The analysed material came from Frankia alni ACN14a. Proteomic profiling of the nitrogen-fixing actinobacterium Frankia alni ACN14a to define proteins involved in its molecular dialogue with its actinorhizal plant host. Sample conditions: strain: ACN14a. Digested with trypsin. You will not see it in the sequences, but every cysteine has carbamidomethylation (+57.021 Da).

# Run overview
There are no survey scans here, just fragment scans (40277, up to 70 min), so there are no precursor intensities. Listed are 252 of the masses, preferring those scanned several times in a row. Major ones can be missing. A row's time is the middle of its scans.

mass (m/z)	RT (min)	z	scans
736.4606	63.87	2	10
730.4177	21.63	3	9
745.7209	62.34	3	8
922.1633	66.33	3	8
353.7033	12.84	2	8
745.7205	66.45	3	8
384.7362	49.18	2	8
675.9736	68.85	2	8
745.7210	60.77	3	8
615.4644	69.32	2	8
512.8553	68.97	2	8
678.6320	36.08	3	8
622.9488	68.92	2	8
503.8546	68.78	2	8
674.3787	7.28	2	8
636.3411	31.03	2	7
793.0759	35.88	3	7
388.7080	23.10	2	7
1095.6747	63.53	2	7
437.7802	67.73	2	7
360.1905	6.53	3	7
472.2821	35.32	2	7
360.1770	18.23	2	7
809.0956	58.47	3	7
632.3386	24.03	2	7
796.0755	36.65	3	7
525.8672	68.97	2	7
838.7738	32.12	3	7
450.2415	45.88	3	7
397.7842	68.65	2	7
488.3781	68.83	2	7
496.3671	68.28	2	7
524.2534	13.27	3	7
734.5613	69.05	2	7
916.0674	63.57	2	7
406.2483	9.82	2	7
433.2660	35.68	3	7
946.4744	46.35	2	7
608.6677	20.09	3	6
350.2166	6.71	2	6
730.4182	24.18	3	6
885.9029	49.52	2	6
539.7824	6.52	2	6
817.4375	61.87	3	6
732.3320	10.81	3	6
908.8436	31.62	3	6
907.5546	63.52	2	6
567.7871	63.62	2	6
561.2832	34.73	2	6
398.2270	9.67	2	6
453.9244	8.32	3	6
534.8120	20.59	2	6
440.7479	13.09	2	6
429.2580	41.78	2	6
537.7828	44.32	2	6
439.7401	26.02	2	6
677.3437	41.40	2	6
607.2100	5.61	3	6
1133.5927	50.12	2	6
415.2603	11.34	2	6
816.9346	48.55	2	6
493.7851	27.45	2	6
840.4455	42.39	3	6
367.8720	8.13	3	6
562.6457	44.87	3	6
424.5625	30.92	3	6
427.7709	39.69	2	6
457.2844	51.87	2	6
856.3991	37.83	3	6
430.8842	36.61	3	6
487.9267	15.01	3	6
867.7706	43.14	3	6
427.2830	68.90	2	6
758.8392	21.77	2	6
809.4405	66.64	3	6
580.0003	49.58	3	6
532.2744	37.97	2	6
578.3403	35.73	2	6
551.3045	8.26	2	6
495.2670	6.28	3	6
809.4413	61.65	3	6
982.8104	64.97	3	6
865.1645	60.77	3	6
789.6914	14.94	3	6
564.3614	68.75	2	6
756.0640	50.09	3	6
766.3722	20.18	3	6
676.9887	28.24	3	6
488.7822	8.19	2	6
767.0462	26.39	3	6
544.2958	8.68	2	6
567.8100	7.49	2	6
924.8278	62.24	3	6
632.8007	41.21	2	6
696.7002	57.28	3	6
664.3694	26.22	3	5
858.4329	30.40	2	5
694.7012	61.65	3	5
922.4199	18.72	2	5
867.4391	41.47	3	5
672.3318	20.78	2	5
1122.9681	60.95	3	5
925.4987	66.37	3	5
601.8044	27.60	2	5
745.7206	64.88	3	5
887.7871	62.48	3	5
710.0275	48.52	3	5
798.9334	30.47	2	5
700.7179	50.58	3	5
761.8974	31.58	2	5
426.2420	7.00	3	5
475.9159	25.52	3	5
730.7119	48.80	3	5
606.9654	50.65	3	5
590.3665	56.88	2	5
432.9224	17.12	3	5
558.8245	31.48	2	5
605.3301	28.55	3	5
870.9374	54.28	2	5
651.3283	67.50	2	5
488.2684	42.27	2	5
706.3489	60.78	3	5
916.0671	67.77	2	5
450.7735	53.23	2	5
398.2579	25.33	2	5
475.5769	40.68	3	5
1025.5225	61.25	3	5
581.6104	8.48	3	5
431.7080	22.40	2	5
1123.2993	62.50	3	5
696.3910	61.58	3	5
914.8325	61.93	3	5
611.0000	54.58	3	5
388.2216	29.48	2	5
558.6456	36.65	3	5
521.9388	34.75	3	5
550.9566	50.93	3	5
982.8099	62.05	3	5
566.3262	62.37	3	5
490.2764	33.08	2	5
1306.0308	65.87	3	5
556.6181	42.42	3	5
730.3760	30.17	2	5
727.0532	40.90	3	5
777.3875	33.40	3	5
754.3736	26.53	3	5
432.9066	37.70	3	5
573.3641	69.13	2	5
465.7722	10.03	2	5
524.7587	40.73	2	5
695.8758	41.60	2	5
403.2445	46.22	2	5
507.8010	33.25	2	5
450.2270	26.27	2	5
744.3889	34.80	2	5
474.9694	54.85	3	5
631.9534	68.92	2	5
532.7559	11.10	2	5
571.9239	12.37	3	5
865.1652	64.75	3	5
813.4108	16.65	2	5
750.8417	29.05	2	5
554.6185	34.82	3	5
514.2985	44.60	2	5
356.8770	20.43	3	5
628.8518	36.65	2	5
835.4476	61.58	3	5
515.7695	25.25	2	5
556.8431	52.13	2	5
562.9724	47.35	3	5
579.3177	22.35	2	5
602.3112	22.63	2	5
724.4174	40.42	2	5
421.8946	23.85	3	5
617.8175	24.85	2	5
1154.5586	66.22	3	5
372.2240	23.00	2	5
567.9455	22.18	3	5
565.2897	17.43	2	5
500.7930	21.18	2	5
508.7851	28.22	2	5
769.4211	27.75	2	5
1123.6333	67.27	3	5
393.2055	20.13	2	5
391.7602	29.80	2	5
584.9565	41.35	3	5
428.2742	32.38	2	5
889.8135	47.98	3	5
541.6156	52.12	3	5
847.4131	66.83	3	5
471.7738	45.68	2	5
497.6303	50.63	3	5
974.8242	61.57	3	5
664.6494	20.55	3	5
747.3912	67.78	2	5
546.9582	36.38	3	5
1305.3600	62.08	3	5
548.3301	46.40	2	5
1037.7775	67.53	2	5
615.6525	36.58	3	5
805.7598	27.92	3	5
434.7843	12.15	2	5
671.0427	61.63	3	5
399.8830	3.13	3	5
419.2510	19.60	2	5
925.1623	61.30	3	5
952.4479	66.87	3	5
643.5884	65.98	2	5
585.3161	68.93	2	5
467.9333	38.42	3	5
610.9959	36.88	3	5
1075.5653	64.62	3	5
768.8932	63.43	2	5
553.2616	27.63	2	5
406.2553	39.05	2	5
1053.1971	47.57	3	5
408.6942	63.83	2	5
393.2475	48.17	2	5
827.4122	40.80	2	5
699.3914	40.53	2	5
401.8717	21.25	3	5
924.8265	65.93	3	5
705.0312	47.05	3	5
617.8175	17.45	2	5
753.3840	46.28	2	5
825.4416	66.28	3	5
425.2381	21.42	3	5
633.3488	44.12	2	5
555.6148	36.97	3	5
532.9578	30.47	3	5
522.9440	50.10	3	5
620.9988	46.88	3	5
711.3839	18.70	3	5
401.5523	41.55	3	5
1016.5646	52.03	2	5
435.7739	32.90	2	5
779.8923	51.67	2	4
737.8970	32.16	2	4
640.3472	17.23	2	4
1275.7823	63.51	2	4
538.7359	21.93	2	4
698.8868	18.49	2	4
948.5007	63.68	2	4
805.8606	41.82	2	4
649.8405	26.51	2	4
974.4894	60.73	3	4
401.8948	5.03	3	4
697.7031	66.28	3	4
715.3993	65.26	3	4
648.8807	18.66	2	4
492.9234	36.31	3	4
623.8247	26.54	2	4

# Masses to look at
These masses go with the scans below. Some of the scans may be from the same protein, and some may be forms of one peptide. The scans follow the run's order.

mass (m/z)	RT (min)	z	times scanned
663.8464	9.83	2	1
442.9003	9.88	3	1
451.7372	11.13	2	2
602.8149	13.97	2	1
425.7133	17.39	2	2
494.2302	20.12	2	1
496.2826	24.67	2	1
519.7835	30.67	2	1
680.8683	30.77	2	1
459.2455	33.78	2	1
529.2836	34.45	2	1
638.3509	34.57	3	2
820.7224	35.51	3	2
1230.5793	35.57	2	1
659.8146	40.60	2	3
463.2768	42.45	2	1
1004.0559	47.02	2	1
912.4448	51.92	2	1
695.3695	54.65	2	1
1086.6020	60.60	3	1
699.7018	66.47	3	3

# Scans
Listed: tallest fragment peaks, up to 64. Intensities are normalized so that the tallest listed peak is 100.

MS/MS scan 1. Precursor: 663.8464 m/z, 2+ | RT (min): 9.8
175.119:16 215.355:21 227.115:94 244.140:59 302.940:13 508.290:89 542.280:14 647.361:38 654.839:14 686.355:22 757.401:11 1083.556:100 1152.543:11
Marked peaks: y1 +R (175.119); y8 (686.355); y9 +A (757.401); y13 (1083.556); y13++ (542.280); b2 +SR (244.140); b2-NH3 (227.115); precursor-H2O++ (654.839)
Proposed peptide: SRPAASAPGAAGSAR
Posterior probability: 90%
Protein: DNA-binding protein (FRAAL5683, Q0RE00)

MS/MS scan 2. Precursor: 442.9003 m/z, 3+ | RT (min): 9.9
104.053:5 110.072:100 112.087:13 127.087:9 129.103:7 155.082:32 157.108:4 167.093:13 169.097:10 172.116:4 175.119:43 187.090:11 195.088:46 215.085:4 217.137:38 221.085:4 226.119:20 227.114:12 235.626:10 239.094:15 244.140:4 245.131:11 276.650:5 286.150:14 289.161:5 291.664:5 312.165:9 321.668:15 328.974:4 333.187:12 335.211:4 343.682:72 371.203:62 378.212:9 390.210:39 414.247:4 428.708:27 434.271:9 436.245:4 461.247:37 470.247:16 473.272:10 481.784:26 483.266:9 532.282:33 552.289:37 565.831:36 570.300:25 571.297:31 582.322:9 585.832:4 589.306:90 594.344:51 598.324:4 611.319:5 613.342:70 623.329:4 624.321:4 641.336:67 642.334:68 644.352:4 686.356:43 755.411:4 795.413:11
The same neutral mass as scan 1, at another charge and at about the same time. The peaks in common include scan 1's b2, y1 and y8.
Marked peaks: y1 +R (175.119); y3 +SA (333.187); y4 +G (390.210); y5 +A (461.247); y6 +A (532.282); y7 +G (589.306); y8 +P (686.356); y8++ (343.682); b2 +SR (244.140); b5 +PAA (483.266); b6 +S (570.300); b7 +A (641.336); b9 +PG (795.413); y1-H2O (157.108); y7-H2O (571.297); y7-H2O++ (286.150); y14-H2O++ (611.319); b2-NH3 (227.114); b6-H2O (552.289); b6-H2O++ (276.650); b7-H2O (623.329); b7-H2O++ (312.165); a7 (613.342); internal PG-CO (127.087); internal PG (155.082); internal PA (169.097); internal APG (226.119); imm R-NH3 (112.087)
Proposed peptide: SRPAASAPGAAGSAR
Posterior probability: 99%
Protein: DNA-binding protein (FRAAL5683, Q0RE00)

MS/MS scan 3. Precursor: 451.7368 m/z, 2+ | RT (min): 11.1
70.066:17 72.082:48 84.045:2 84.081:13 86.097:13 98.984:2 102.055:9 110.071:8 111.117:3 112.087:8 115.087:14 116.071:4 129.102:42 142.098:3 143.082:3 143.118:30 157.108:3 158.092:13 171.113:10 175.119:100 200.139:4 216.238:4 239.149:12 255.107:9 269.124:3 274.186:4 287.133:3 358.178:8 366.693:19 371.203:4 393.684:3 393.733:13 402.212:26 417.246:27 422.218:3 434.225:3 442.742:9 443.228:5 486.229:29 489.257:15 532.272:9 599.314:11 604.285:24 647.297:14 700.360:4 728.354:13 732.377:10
Marked peaks: y1 +R (175.119); y3 +LE (417.246); y4 +D (532.272); y5 +D (647.297); b3 +VRD (371.203); b4 +D (486.229); b5 +L (599.314); b6 +E (728.354); y1-H2O (157.108); y1-NH3 (158.092); y2-NH3 (287.133); y6-NH3++ (393.684); b2-NH3 (239.149); a6 (700.360); precursor-NH3++ (443.228); imm V (72.082); imm E-H2O (84.045); imm L/I (86.097); imm E (102.055); imm R-NH3 (112.087)
Proposed peptide: VRDDLER
Posterior probability: 99%
Protein: Uncharacterized protein (FRAAL1316, Q0RR46)

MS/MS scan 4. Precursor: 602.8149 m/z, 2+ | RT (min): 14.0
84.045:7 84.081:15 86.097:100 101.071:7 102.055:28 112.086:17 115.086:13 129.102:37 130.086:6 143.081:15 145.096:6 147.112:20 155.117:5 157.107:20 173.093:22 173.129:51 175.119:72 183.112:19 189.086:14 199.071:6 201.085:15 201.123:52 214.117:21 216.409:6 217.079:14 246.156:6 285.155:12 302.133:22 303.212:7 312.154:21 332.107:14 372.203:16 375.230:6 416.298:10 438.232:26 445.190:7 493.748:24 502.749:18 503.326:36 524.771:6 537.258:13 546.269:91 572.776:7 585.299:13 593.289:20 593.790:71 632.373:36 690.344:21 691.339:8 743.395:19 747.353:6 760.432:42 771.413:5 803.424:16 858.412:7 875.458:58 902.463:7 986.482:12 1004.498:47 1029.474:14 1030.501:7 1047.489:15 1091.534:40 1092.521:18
Marked peaks: y1 +K (147.112); y2 +R (303.212); y3 +L (416.298); y4 +S (503.326); y5 +E (632.373); y6 +Q (760.432); y7 +D (875.458); y7++ (438.232); y8 +E (1004.498); y8++ (502.749); y9 +S (1091.534); y9++ (546.269); b2 +LS (201.123); b4 +ED (445.190); y1-H2O (129.102); y1-NH3 (130.086); y6-NH3 (743.395); y6-NH3++ (372.203); y8-H2O (986.482); y8-H2O++ (493.748); y9-H2O++ (537.258); b2-H2O (183.112); b3-H2O (312.154); a2 (173.129); internal SE-CO (189.086); internal SE-H2O (199.071); internal SE (217.079); internal SED (332.107); imm E-H2O (84.045); imm K-NH3 (84.081); imm L/I (86.097); imm Q (101.071); imm E (102.055); imm R-NH3 (112.086)
Proposed peptide: LSEDQESLRK
Posterior probability: 99%
Protein: Acyl-CoA dehydrogenase (FRAAL3160, Q0RL01)

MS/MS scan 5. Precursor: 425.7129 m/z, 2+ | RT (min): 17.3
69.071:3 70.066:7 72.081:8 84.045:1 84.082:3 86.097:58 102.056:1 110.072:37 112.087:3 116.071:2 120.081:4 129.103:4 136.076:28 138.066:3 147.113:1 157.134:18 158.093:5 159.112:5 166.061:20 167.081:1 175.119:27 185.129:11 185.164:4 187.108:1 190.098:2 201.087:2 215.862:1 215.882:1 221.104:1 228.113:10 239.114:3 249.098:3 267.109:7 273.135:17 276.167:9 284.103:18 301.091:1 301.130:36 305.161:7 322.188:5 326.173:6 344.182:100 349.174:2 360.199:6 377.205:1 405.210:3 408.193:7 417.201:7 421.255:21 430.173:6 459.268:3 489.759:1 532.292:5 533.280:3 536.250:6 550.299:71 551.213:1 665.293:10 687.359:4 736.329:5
Marked peaks: y1 +R (175.119); y2 +T (276.167); y3 +E (405.210); y4 +M (536.250); y5 +E (665.293); y6 +A (736.329); b2 +IA (185.129); y1-NH3 (158.093); a2 (157.134); imm E-H2O (84.045); imm L/I (86.097); imm E (102.056); imm R-NH3 (112.087)
Proposed peptide: IAEMETR picked at isotope +1
Posterior probability: 90%
Protein: Acyl-CoA dehydrogenase (FRAAL3160, Q0RL01)

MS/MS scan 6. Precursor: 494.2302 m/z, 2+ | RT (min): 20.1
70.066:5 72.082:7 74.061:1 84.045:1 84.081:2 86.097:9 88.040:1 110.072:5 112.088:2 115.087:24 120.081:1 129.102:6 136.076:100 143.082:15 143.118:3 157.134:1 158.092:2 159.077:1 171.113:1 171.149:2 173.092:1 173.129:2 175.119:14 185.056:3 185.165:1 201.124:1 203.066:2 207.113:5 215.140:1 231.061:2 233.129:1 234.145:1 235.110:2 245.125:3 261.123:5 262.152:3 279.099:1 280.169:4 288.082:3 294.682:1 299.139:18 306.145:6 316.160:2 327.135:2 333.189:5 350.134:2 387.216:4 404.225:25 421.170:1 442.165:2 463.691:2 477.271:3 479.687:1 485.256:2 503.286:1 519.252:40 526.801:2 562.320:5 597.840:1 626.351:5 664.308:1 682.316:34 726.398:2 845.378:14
Marked peaks: y1 +R (175.119); y2 +S (262.152); y3 +A (333.189); y4 +A (404.225); y5 +D (519.252); y6 +Y (682.316); y7 +Y (845.378); b2 +AA (143.082); b3 +Y (306.145); y1-NH3 (158.092); y2-NH3 (245.125); y3-NH3 (316.160); y6-H2O (664.308); a2 (115.087); internal AS (159.077); internal AY-CO (207.113); internal AY (235.110); internal YD (279.099); internal YY-CO (299.139); internal YY (327.135); internal YDA (350.134); internal YDAA (421.170); internal YYD (442.165); imm D (88.040); imm R-NH3 (112.088); imm Y (136.076)
Proposed peptide: AAYYDAASR
Posterior probability: 99%
Protein: Acyl-CoA dehydrogenase (FRAAL3160, Q0RL01)

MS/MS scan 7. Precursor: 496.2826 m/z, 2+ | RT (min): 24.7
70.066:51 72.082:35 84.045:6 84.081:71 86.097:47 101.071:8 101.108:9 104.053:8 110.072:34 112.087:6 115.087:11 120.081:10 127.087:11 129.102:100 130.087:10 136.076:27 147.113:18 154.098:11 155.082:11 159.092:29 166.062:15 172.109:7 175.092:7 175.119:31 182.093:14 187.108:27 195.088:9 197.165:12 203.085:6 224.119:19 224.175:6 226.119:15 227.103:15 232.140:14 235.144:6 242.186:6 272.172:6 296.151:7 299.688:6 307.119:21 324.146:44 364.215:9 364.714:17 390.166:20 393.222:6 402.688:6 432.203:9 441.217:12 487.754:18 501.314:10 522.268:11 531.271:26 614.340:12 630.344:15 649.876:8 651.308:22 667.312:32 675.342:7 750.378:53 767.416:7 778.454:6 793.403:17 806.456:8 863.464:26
Marked peaks: y1 +R (175.119); y3 +FA (393.222); y4 +E (522.268); y5 +E (651.308); y6 +V (750.378); y7 +L (863.464); b2 +KL (242.186); b2-H2O (224.175); a1 (101.108); imm V (72.082); imm E-H2O (84.045); imm K-NH3 (84.081); imm L/I (86.097); imm R-NH3 (112.087); imm F (120.081)
Proposed peptide: KLVEEFAR
Posterior probability: 99%
Protein: Acyl-CoA dehydrogenase (FRAAL3160, Q0RL01)

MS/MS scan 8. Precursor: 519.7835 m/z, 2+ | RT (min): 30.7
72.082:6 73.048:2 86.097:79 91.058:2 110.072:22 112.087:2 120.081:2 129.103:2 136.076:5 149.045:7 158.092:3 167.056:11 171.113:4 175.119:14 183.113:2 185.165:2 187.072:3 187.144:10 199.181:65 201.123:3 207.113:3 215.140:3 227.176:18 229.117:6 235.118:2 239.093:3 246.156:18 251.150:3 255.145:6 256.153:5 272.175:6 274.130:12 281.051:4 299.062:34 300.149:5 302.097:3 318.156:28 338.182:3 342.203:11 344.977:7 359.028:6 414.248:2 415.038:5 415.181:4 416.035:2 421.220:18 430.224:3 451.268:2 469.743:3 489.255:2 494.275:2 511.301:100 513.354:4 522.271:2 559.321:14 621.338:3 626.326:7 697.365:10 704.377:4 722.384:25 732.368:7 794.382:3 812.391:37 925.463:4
Marked peaks: y1 +R (175.119); y2 +P (272.175); y4 +AA (414.248); y5 +P (511.301); y5++ (256.153); y6 +D (626.326); y7 +A (697.365); y8 +D (812.391); b2 +LL (227.176); b3 +D (342.203); y1-NH3 (158.092); y2-NH3 (255.145); y5-NH3 (494.275); y8-H2O (794.382); a2 (199.181); internal DA (187.072); internal LD-CO (201.123); internal LD (229.117); internal DAD (302.097); internal LDAD (415.181); imm L/I (86.097); imm R-NH3 (112.087)
Proposed peptide: LLDADPAAPR
Posterior probability: 99%
Protein: Uncharacterized protein (FRAAL1316, Q0RR46)

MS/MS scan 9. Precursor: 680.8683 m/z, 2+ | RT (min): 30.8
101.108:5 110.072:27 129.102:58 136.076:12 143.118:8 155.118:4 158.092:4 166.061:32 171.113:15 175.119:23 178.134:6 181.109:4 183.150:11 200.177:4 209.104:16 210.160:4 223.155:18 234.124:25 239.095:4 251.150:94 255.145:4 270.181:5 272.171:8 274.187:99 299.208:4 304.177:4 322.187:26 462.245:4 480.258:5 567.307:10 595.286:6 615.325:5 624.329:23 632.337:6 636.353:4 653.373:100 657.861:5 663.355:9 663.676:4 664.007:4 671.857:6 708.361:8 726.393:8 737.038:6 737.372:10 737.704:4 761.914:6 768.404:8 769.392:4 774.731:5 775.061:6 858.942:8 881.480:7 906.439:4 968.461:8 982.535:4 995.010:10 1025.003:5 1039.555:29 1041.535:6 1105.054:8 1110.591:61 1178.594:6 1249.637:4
Marked peaks: y1 +R (175.119); y2 +P (272.171); y6 (653.373); y7 +D (768.404); y8 +I (881.480); y9 +T (982.535); y10 +G (1039.555); y11 +A (1110.591); y12++ +H (624.329); b2 +LH (251.150); b3 +A (322.187); b5 +GT (480.258); b7 +ID (708.361); y1-NH3 (158.092); y2-NH3 (255.145); y6-NH3 (636.353); y12-H2O++ (615.325); b3-H2O (304.177); b5-H2O (462.245); a2 (223.155); precursor-H2O++ (671.857); internal GL-CO (143.118); internal GL (171.113); internal HA-CO (181.109); internal HA (209.104); imm H (110.072)
Proposed peptide: LHAGTIDPNGLPR
Posterior probability: 99%
Protein: Riboflavin synthase (ribC, Q0RF93)

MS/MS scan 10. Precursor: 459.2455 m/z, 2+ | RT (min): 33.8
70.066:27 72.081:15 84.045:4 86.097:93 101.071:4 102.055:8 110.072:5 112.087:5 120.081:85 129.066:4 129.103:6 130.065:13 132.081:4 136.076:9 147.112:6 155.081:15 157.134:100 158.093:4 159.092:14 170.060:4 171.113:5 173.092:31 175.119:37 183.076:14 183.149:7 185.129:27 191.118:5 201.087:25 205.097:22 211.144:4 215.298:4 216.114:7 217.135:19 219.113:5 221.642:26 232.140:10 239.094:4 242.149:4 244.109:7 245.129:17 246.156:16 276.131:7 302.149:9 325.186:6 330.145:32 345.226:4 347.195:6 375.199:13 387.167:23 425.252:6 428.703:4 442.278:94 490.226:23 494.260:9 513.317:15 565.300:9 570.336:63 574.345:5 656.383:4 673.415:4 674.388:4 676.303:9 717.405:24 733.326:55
Marked peaks: y1 +R (175.119); y2 +G (232.140); y3 +I (345.226); y4 +P (442.278); y4++ (221.642); y5 +A (513.317); y6 +G (570.336); y7 +F (717.405); b2 +EA (201.087); y1-NH3 (158.093); y4-NH3 (425.252); b2-H2O (183.076); b3-H2O (330.145); b4-H2O (387.167); a1 (102.055); a2 (173.092); internal GA-CO (101.071); internal GA (129.066); internal IG (171.113); internal PI-CO (183.149); internal AF-CO (191.118); internal FG (205.097); internal PI (211.144); internal AF (219.113); imm P (70.066); imm E-H2O (84.045); imm L/I (86.097); imm R-NH3 (112.087); imm F (120.081)
Proposed peptide: EAFGAPIGR
Posterior probability: 99%
Protein: Acyl-CoA dehydrogenase (FRAAL3160, Q0RL01)
Likely co-fragmented peptide: ALGWDEAR (2+), giving b2 (185.129); b3 (242.149); y2 (246.156); y3 (375.199); y4 (490.226); y5 (676.303); y6 (733.326)

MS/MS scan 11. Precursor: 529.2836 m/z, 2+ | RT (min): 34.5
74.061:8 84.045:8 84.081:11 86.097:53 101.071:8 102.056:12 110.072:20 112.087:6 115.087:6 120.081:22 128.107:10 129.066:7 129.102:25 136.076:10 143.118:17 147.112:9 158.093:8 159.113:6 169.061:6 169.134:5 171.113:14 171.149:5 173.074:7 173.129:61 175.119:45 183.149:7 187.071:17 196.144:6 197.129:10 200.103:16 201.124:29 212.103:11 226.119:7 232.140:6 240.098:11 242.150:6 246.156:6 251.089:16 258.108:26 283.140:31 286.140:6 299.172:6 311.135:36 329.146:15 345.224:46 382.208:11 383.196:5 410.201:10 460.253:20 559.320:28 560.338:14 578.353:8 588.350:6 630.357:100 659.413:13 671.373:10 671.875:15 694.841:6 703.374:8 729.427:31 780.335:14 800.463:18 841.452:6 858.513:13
Marked peaks: y1 +R (175.119); y2 +G (232.140); y3 +L (345.224); y4 +D (460.253); y5 +V (559.320); y6 +A (630.357); y7 +V (729.427); y8 +A (800.463); b2 +EG (187.071); b3 +A (258.108); b4 +A (329.146); y1-NH3 (158.093); b2-H2O (169.061); b3-H2O (240.098); b4-H2O (311.135); b5-H2O (410.201); a1 (102.056); internal GA-CO (101.071); internal GA (129.066); internal AV-CO (143.118); internal AV (171.113); internal GAA (200.103); internal AAV (242.150); internal AVD (286.140); internal GAAV (299.172); imm E-H2O (84.045); imm L/I (86.097); imm R-NH3 (112.087)
Proposed peptide: EGAAVAVDLGR
Posterior probability: 99%
Protein: DAGKc domain-containing protein (FRAAL5054, Q0RFP7)

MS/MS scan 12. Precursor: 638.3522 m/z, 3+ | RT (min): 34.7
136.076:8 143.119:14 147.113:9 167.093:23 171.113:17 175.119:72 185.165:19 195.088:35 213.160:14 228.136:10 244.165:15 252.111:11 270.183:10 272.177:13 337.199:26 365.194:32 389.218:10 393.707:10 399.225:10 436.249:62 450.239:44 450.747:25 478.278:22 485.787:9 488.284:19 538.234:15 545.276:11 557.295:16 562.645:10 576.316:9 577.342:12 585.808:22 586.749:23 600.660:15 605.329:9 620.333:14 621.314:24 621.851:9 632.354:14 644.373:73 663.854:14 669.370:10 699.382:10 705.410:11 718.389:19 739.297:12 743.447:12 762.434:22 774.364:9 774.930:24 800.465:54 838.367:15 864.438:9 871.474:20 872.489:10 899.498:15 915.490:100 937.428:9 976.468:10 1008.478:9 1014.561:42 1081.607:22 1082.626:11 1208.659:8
Marked peaks: y1 +R (175.119); y3 +VD (389.218); y4 +V (488.284); y6 +GV (644.373); y7 +V (743.447); y8 +G (800.465); y9 +D (915.490); y10 +V (1014.561); y11++ +H (576.316); y12 +G (1208.659); y14++ +VQ (718.389); y15++ +L (774.930); y16+++ +H (562.645); y18+++ +GG (600.660); b2 +LG (171.113); b3 +G (228.136); b4 +H (365.194); b5 +L (478.278); b6 +V (577.342); b7 +Q (705.410); b8 +G (762.434); b9 +H (899.498); b11++ +VD (557.295); b12++ +G (585.808); b14++ +VG (663.854); a2 (143.119); a4 (337.199); precursor-H2O+++ (632.354); internal GH-CO (167.093); internal LV-CO (185.165); internal GH (195.088); internal LV (213.160); internal GGH (252.111)
Proposed peptide: LGGHLVQGHVDGVGVVVDR
Posterior probability: 99%
Protein: Riboflavin synthase (ribC, Q0RF93)

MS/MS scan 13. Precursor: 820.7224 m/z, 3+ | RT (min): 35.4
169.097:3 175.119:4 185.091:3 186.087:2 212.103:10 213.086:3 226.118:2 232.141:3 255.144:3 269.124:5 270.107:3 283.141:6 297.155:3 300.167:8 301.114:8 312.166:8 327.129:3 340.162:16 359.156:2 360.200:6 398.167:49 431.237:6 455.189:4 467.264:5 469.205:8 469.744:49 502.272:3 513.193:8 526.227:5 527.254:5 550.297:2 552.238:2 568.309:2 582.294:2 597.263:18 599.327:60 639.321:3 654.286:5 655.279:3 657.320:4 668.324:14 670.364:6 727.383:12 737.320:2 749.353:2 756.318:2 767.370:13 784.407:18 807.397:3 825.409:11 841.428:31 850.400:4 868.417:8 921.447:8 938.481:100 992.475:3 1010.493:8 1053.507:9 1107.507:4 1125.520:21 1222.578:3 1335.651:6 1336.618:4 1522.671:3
Marked peaks: y1 +R (175.119); y2 +G (232.141); y4 +GA (360.200); y5 +A (431.237); y6 +A (502.272); y7 +P (599.327); y7++ (300.167); y8 +A (670.364); y9 +G (727.383); y10 +G (784.407); y11 +G (841.428); y12 +P (938.481); y12++ (469.744); y13 +D (1053.507); y13++ (527.254); y17 (1335.651); y17++ (668.324); b3 +AGG (186.087); b4 +D (301.114); b5 +P (398.167); b6 +A (469.205); b7 +G (526.227); b8 +A (597.263); b9 +G (654.286); b10 +L (767.370); b11 +T (868.417); b13 +AA (1010.493); b14 +D (1125.520); b15 +P (1222.578); b17 +GG (1336.618); b19 +AD (1522.671); b10-H2O (749.353); b11-H2O (850.400); b12-H2O (921.447); b13-H2O (992.475); b14-H2O (1107.507); internal PA (169.097); internal DP-CO (185.091); internal PGG (212.103); internal DP (213.086); internal PAG (226.118); internal PGGG (269.124); internal GDP (270.107); internal PGGA (283.141); internal PAGA (297.155); internal GGDP (327.129); internal PGGGA (340.162); internal TAAD (359.156); internal PAGAGL (467.264)
Proposed peptide: AGGDPAGAGLTAADPGGADPGGGAPAAGAGR
Posterior probability: 99%
Protein: Riboflavin synthase (ribC, Q0RF93)

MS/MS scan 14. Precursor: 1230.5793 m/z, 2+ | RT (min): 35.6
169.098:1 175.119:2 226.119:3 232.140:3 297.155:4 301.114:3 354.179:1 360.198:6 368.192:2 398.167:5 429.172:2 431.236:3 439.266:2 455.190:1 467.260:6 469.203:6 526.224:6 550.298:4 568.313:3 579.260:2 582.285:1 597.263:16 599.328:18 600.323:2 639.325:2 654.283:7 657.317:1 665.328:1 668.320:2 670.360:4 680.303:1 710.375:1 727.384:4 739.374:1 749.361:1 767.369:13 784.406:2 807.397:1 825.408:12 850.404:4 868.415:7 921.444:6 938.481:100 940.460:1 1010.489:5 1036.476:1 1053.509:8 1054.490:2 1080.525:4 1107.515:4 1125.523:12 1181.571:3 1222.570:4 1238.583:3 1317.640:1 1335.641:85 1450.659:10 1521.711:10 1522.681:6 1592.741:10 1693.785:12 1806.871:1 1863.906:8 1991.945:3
Same neutral mass as scan 13, at another charge and at about the same time. Recurring here: scan 13's y7, y8, y9, y10, y12, y13, y17 and y17++.
Marked peaks: y1 +R (175.119); y2 +G (232.140); y4 +GA (360.198); y5 +A (431.236); y7 +PA (599.328); y8 +A (670.360); y9 +G (727.384); y10 +G (784.406); y12 +PG (938.481); y13 +D (1053.509); y15 +GA (1181.571); y16 +G (1238.583); y17 +P (1335.641); y17++ (668.320); y18 +D (1450.659); y19 +A (1521.711); y20 +A (1592.741); y21 +T (1693.785); y22 +L (1806.871); y23 +G (1863.906); y25 +GA (1991.945); y27++ +PA (1080.525); b4 (301.114); b5 +P (398.167); b6 +A (469.203); b7 +G (526.224); b8 +A (597.263); b9 +G (654.283); b10 +L (767.369); b11 +T (868.415); b13 +AA (1010.489); b14 +D (1125.523); b15 +P (1222.570); b19 (1522.681); y13-NH3 (1036.476); y15-H2O++ (582.285); y17-H2O (1317.640); b10-H2O (749.361); b11-H2O (850.404); b12-H2O (921.444); b14-H2O (1107.515); a10 (739.374); internal PA (169.098); internal PAG (226.119); internal PAGA (297.155); internal PAGAG (354.179); internal PAAGA (368.192); internal PAGAGL (467.260)
Proposed peptide: AGGDPAGAGLTAADPGGADPGGGAPAAGAGR
Posterior probability: 99%
Protein: Riboflavin synthase (ribC, Q0RF93)

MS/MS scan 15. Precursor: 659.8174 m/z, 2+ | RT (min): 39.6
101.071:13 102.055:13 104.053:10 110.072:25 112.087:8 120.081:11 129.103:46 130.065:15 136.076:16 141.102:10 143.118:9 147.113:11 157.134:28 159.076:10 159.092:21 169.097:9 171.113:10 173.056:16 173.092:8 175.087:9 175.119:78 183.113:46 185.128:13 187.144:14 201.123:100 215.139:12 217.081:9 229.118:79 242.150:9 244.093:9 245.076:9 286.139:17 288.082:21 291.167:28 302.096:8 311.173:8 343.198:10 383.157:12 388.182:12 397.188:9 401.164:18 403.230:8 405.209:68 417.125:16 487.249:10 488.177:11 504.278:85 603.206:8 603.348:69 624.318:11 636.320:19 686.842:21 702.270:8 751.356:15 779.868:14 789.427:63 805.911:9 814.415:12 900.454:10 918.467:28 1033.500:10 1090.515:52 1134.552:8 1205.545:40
Marked peaks: y1 +K (147.113); y3 +GS (291.167); y4 +N (405.209); y5 +V (504.278); y6 +V (603.348); y7 +W (789.427); y8 +E (918.467); y9 +D (1033.500); y10 +G (1090.515); y11 +D (1205.545); b2 +LD (229.118); b3 +G (286.139); b4 +D (401.164); y1-H2O (129.103); y4-NH3 (388.182); y5-NH3 (487.249); y8-H2O (900.454); b4-H2O (383.157); a2 (201.123); internal DG (173.056); internal DE-CO (217.081); internal DE (245.076); internal DGD (288.082); internal GDE (302.096); internal DGDE (417.125); internal GDEW (488.177); imm E (102.055); imm W (159.092)
Proposed peptide: LDGDEWVVNGSK
Posterior probability: 99%
Protein: Acyl-CoA dehydrogenase (FRAAL3160, Q0RL01)

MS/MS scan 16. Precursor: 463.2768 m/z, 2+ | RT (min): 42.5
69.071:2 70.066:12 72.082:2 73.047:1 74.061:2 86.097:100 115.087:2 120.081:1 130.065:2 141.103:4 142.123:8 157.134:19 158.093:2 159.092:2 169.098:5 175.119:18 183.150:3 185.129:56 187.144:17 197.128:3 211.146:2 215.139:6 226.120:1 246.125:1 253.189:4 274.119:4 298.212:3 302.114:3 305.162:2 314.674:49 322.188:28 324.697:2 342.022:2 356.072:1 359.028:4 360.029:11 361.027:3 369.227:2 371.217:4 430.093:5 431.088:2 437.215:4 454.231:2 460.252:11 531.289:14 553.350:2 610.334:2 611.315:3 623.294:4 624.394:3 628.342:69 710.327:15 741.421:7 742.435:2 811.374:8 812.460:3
Marked peaks: y1 +R (175.119); y4 +GLD (460.252); y5 +A (531.289); y6 +P (628.342); y6++ (314.674); y7 +L (741.421); y7++ (371.217); y8 +A (812.460); b2 +IA (185.129); b3 +L (298.212); y1-NH3 (158.093); y6-H2O (610.334); y6-NH3 (611.315); a2 (157.134); internal PA-CO (141.103); internal PA (169.098); internal LP-CO (183.150); internal LP (211.146); internal PAG (226.120); internal PAGLD (454.231); imm P (70.066); imm L/I (86.097)
Proposed peptide: IALPAGLDR
Posterior probability: 99%
Protein: Riboflavin synthase (ribC, Q0RF93)
Likely co-fragmented peptide: ITSWDFR (2+), giving b2 (215.139); y2 (322.188); y3 (437.215); y4 (623.294); y5 (710.327); y6 (811.374)

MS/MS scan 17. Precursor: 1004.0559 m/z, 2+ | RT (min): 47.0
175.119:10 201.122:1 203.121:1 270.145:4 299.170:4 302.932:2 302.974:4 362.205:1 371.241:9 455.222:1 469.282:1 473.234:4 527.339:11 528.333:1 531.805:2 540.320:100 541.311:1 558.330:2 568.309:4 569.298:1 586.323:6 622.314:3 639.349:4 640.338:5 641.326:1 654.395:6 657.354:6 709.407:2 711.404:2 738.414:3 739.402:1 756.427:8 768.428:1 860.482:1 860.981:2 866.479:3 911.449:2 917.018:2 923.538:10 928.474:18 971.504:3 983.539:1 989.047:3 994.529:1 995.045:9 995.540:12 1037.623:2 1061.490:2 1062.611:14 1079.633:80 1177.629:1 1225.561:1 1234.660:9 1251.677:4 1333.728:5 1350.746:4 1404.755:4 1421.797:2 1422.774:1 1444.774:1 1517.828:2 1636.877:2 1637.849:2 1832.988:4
Marked peaks: y1 +R (175.119); y3 +PV (371.241); y4 +R (527.339); y9 (1079.633); y9++ (540.320); y11 +GD (1251.677); y12 +V (1350.746); y13 +A (1421.797); y13++ (711.404); y16++ +GQL (860.482); y17++ +L (917.018); b5 (473.234); b6 +L (586.323); b7 +A (657.354); b8 +V (756.427); b10 +GD (928.474); b16 (1636.877); b18 +PV (1832.988); y7-NH3 (866.479); y9-NH3 (1062.611); y9-NH3++ (531.805); y10-NH3 (1177.629); y11-NH3 (1234.660); y13-NH3 (1404.755); y14-NH3 (1517.828); b3-H2O (270.145); b5-H2O (455.222); b6-H2O (568.309); b6-NH3 (569.298); b7-H2O (639.349); b7-NH3 (640.338); b8-H2O (738.414); b8-NH3 (739.402); b10-NH3 (911.449); b14-H2O (1333.728); precursor-H2O++ (995.045); precursor-NH3++ (995.540); internal SL (201.122); internal LGQ (299.170); y16++ M+1 (860.981)
Proposed peptide: SSLGQLAVGDPVNLERPVR
Posterior probability: 99%
Protein: Riboflavin synthase (ribC, Q0RF93)

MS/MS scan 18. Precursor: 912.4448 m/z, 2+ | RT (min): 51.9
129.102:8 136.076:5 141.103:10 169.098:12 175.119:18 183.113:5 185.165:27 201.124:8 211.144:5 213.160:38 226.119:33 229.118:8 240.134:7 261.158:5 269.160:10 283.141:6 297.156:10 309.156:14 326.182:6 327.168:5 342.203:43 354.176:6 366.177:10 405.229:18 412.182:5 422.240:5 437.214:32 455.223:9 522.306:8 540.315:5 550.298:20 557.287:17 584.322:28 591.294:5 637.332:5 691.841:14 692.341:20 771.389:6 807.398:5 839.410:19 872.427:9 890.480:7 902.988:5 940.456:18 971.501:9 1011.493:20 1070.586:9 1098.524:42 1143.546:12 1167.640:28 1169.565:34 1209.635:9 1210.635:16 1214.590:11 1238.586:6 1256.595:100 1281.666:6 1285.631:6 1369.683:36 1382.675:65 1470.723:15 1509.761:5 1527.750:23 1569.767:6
Marked peaks: y1 +R (175.119); y3 +VM (405.229); y5 +AD (591.294); y6 +T (692.341); y7 +F (839.410); y8 +T (940.456); y9 +A (1011.493); y10 +S (1098.524); y11 +A (1169.565); y12 +S (1256.595); y13 +I (1369.683); y14 +T (1470.723); y15 +G (1527.750); b3 +AGP (226.119); b4 +A (297.156); b5 +G (354.176); b6 +T (455.223); y12-H2O (1238.586); b6-H2O (437.214); b7-H2O (550.298); b8-H2O (637.332); a4 (269.160); a5 (326.182); internal PA-CO (141.103); internal PA (169.098); internal IS-H2O (183.113); internal IS (201.124); internal GPAG (283.141); internal PAGT (327.168)
Proposed peptide: AGPAGTISASATFTADVMR
Posterior probability: 90%
Protein: Riboflavin synthase (ribC, Q0RF93)

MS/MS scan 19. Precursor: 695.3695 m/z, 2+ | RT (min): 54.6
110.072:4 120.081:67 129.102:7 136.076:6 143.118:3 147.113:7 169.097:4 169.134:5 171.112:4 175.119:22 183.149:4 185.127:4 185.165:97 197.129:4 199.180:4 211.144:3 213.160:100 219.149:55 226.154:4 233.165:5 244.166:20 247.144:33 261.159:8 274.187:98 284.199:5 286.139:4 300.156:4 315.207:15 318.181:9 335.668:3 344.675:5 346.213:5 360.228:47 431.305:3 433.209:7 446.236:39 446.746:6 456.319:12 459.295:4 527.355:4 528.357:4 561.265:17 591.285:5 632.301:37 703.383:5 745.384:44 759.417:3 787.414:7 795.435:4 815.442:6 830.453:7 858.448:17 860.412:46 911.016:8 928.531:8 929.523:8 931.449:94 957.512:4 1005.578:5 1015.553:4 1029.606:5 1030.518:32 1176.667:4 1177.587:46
Marked peaks: y1 +R (175.119); y2 +V (274.187); y4 +GD (446.236); y5 +D (561.265); y6 +A (632.301); y7 +L (745.384); y8 +D (860.412); y9 +A (931.449); y10 +V (1030.518); y11 +F (1177.587); b2 +LV (213.160); b3 +F (360.228); b4 +V (459.295); a2 (185.165); a4 (431.305); internal VA-CO (143.118); internal VA (171.112); internal LA (185.127); internal VF-CO (219.149); internal VF (247.144); internal VAD (286.139); internal ADL (300.156); internal FVA (318.181); internal VFV (346.213); internal FVAD (433.209); imm F (120.081)
Proposed peptide: LVFVADLADGDVR
Posterior probability: 99%
Protein: Uncharacterized protein (FRAAL1316, Q0RR46)

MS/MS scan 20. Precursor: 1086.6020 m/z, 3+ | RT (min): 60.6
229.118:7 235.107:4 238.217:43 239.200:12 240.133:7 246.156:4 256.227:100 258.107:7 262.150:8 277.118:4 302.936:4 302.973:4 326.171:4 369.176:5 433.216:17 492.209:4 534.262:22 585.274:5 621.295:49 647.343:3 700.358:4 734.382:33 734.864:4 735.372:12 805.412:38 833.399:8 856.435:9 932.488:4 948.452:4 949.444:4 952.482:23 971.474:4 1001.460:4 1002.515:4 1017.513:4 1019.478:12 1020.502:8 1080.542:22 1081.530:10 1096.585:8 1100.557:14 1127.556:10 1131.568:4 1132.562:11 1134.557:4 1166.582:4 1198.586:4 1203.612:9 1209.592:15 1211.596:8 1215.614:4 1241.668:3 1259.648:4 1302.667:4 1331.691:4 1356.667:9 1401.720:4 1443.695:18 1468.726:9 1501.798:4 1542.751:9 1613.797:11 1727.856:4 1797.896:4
Marked peaks: -
Proposed peptide: no peptide assigned

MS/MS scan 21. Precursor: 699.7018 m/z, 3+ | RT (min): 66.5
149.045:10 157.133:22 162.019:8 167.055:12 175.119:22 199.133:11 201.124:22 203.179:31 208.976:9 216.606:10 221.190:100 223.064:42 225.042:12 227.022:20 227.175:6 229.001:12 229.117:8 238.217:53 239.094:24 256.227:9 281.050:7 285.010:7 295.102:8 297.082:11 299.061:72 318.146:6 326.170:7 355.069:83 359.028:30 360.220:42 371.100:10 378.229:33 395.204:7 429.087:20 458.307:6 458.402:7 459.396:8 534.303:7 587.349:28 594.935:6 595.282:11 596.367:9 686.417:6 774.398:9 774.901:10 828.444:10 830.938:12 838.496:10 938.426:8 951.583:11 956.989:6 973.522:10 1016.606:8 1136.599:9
Marked peaks: -
Proposed peptide: no peptide assigned

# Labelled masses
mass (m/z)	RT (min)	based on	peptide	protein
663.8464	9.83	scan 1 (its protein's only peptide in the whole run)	SRPAASAPGAAGSAR	DNA-binding protein (Q0RE00) (rests on one peptide)
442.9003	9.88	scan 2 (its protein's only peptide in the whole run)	SRPAASAPGAAGSAR	DNA-binding protein (Q0RE00) (rests on one peptide)
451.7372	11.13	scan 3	VRDDLER	Uncharacterized protein (Q0RR46)
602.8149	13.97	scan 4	LSEDQESLRK	Acyl-CoA dehydrogenase (Q0RL01)
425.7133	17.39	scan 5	IAEMETR picked at isotope +1	Acyl-CoA dehydrogenase (Q0RL01)
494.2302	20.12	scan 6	AAYYDAASR	Acyl-CoA dehydrogenase (Q0RL01)
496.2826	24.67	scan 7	KLVEEFAR	Acyl-CoA dehydrogenase (Q0RL01)
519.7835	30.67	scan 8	LLDADPAAPR	Uncharacterized protein (Q0RR46)
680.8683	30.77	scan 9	LHAGTIDPNGLPR	ribC
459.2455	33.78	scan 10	EAFGAPIGR	Acyl-CoA dehydrogenase (Q0RL01)
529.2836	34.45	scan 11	EGAAVAVDLGR	DAGKc domain-containing protein (Q0RFP7)
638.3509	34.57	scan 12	LGGHLVQGHVDGVGVVVDR	ribC
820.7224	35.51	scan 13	AGGDPAGAGLTAADPGGADPGGGAPAAGAGR	ribC
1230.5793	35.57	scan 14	AGGDPAGAGLTAADPGGADPGGGAPAAGAGR	ribC
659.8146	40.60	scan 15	LDGDEWVVNGSK	Acyl-CoA dehydrogenase (Q0RL01)
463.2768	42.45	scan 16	IALPAGLDR	ribC
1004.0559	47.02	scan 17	SSLGQLAVGDPVNLERPVR	ribC
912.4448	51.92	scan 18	AGPAGTISASATFTADVMR	ribC
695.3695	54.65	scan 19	LVFVADLADGDVR	Uncharacterized protein (Q0RR46)
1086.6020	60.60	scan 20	unknown	-
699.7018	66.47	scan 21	unknown	-

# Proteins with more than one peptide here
- Scans 3, 8 and 19: 3 peptides of Uncharacterized protein (FRAAL1316, Q0RR46). These scans cover residues 61-70 and 73-92 of its 164 residues.
- Scans 4, 5, 6, 7, 10 and 15: 6 peptides of Acyl-CoA dehydrogenase (FRAAL3160, Q0RL01). These scans cover residues 6-22, 144-155, 273-281, 289-295 and 301-309 of its 383 residues.
- Scans 9, 12, 13, 14, 16, 17 and 18: 6 peptides of Riboflavin synthase (ribC, Q0RF93). These scans cover residues 45-94, 100-118, 123-141, 152-160 and 228-240 of its 240 residues.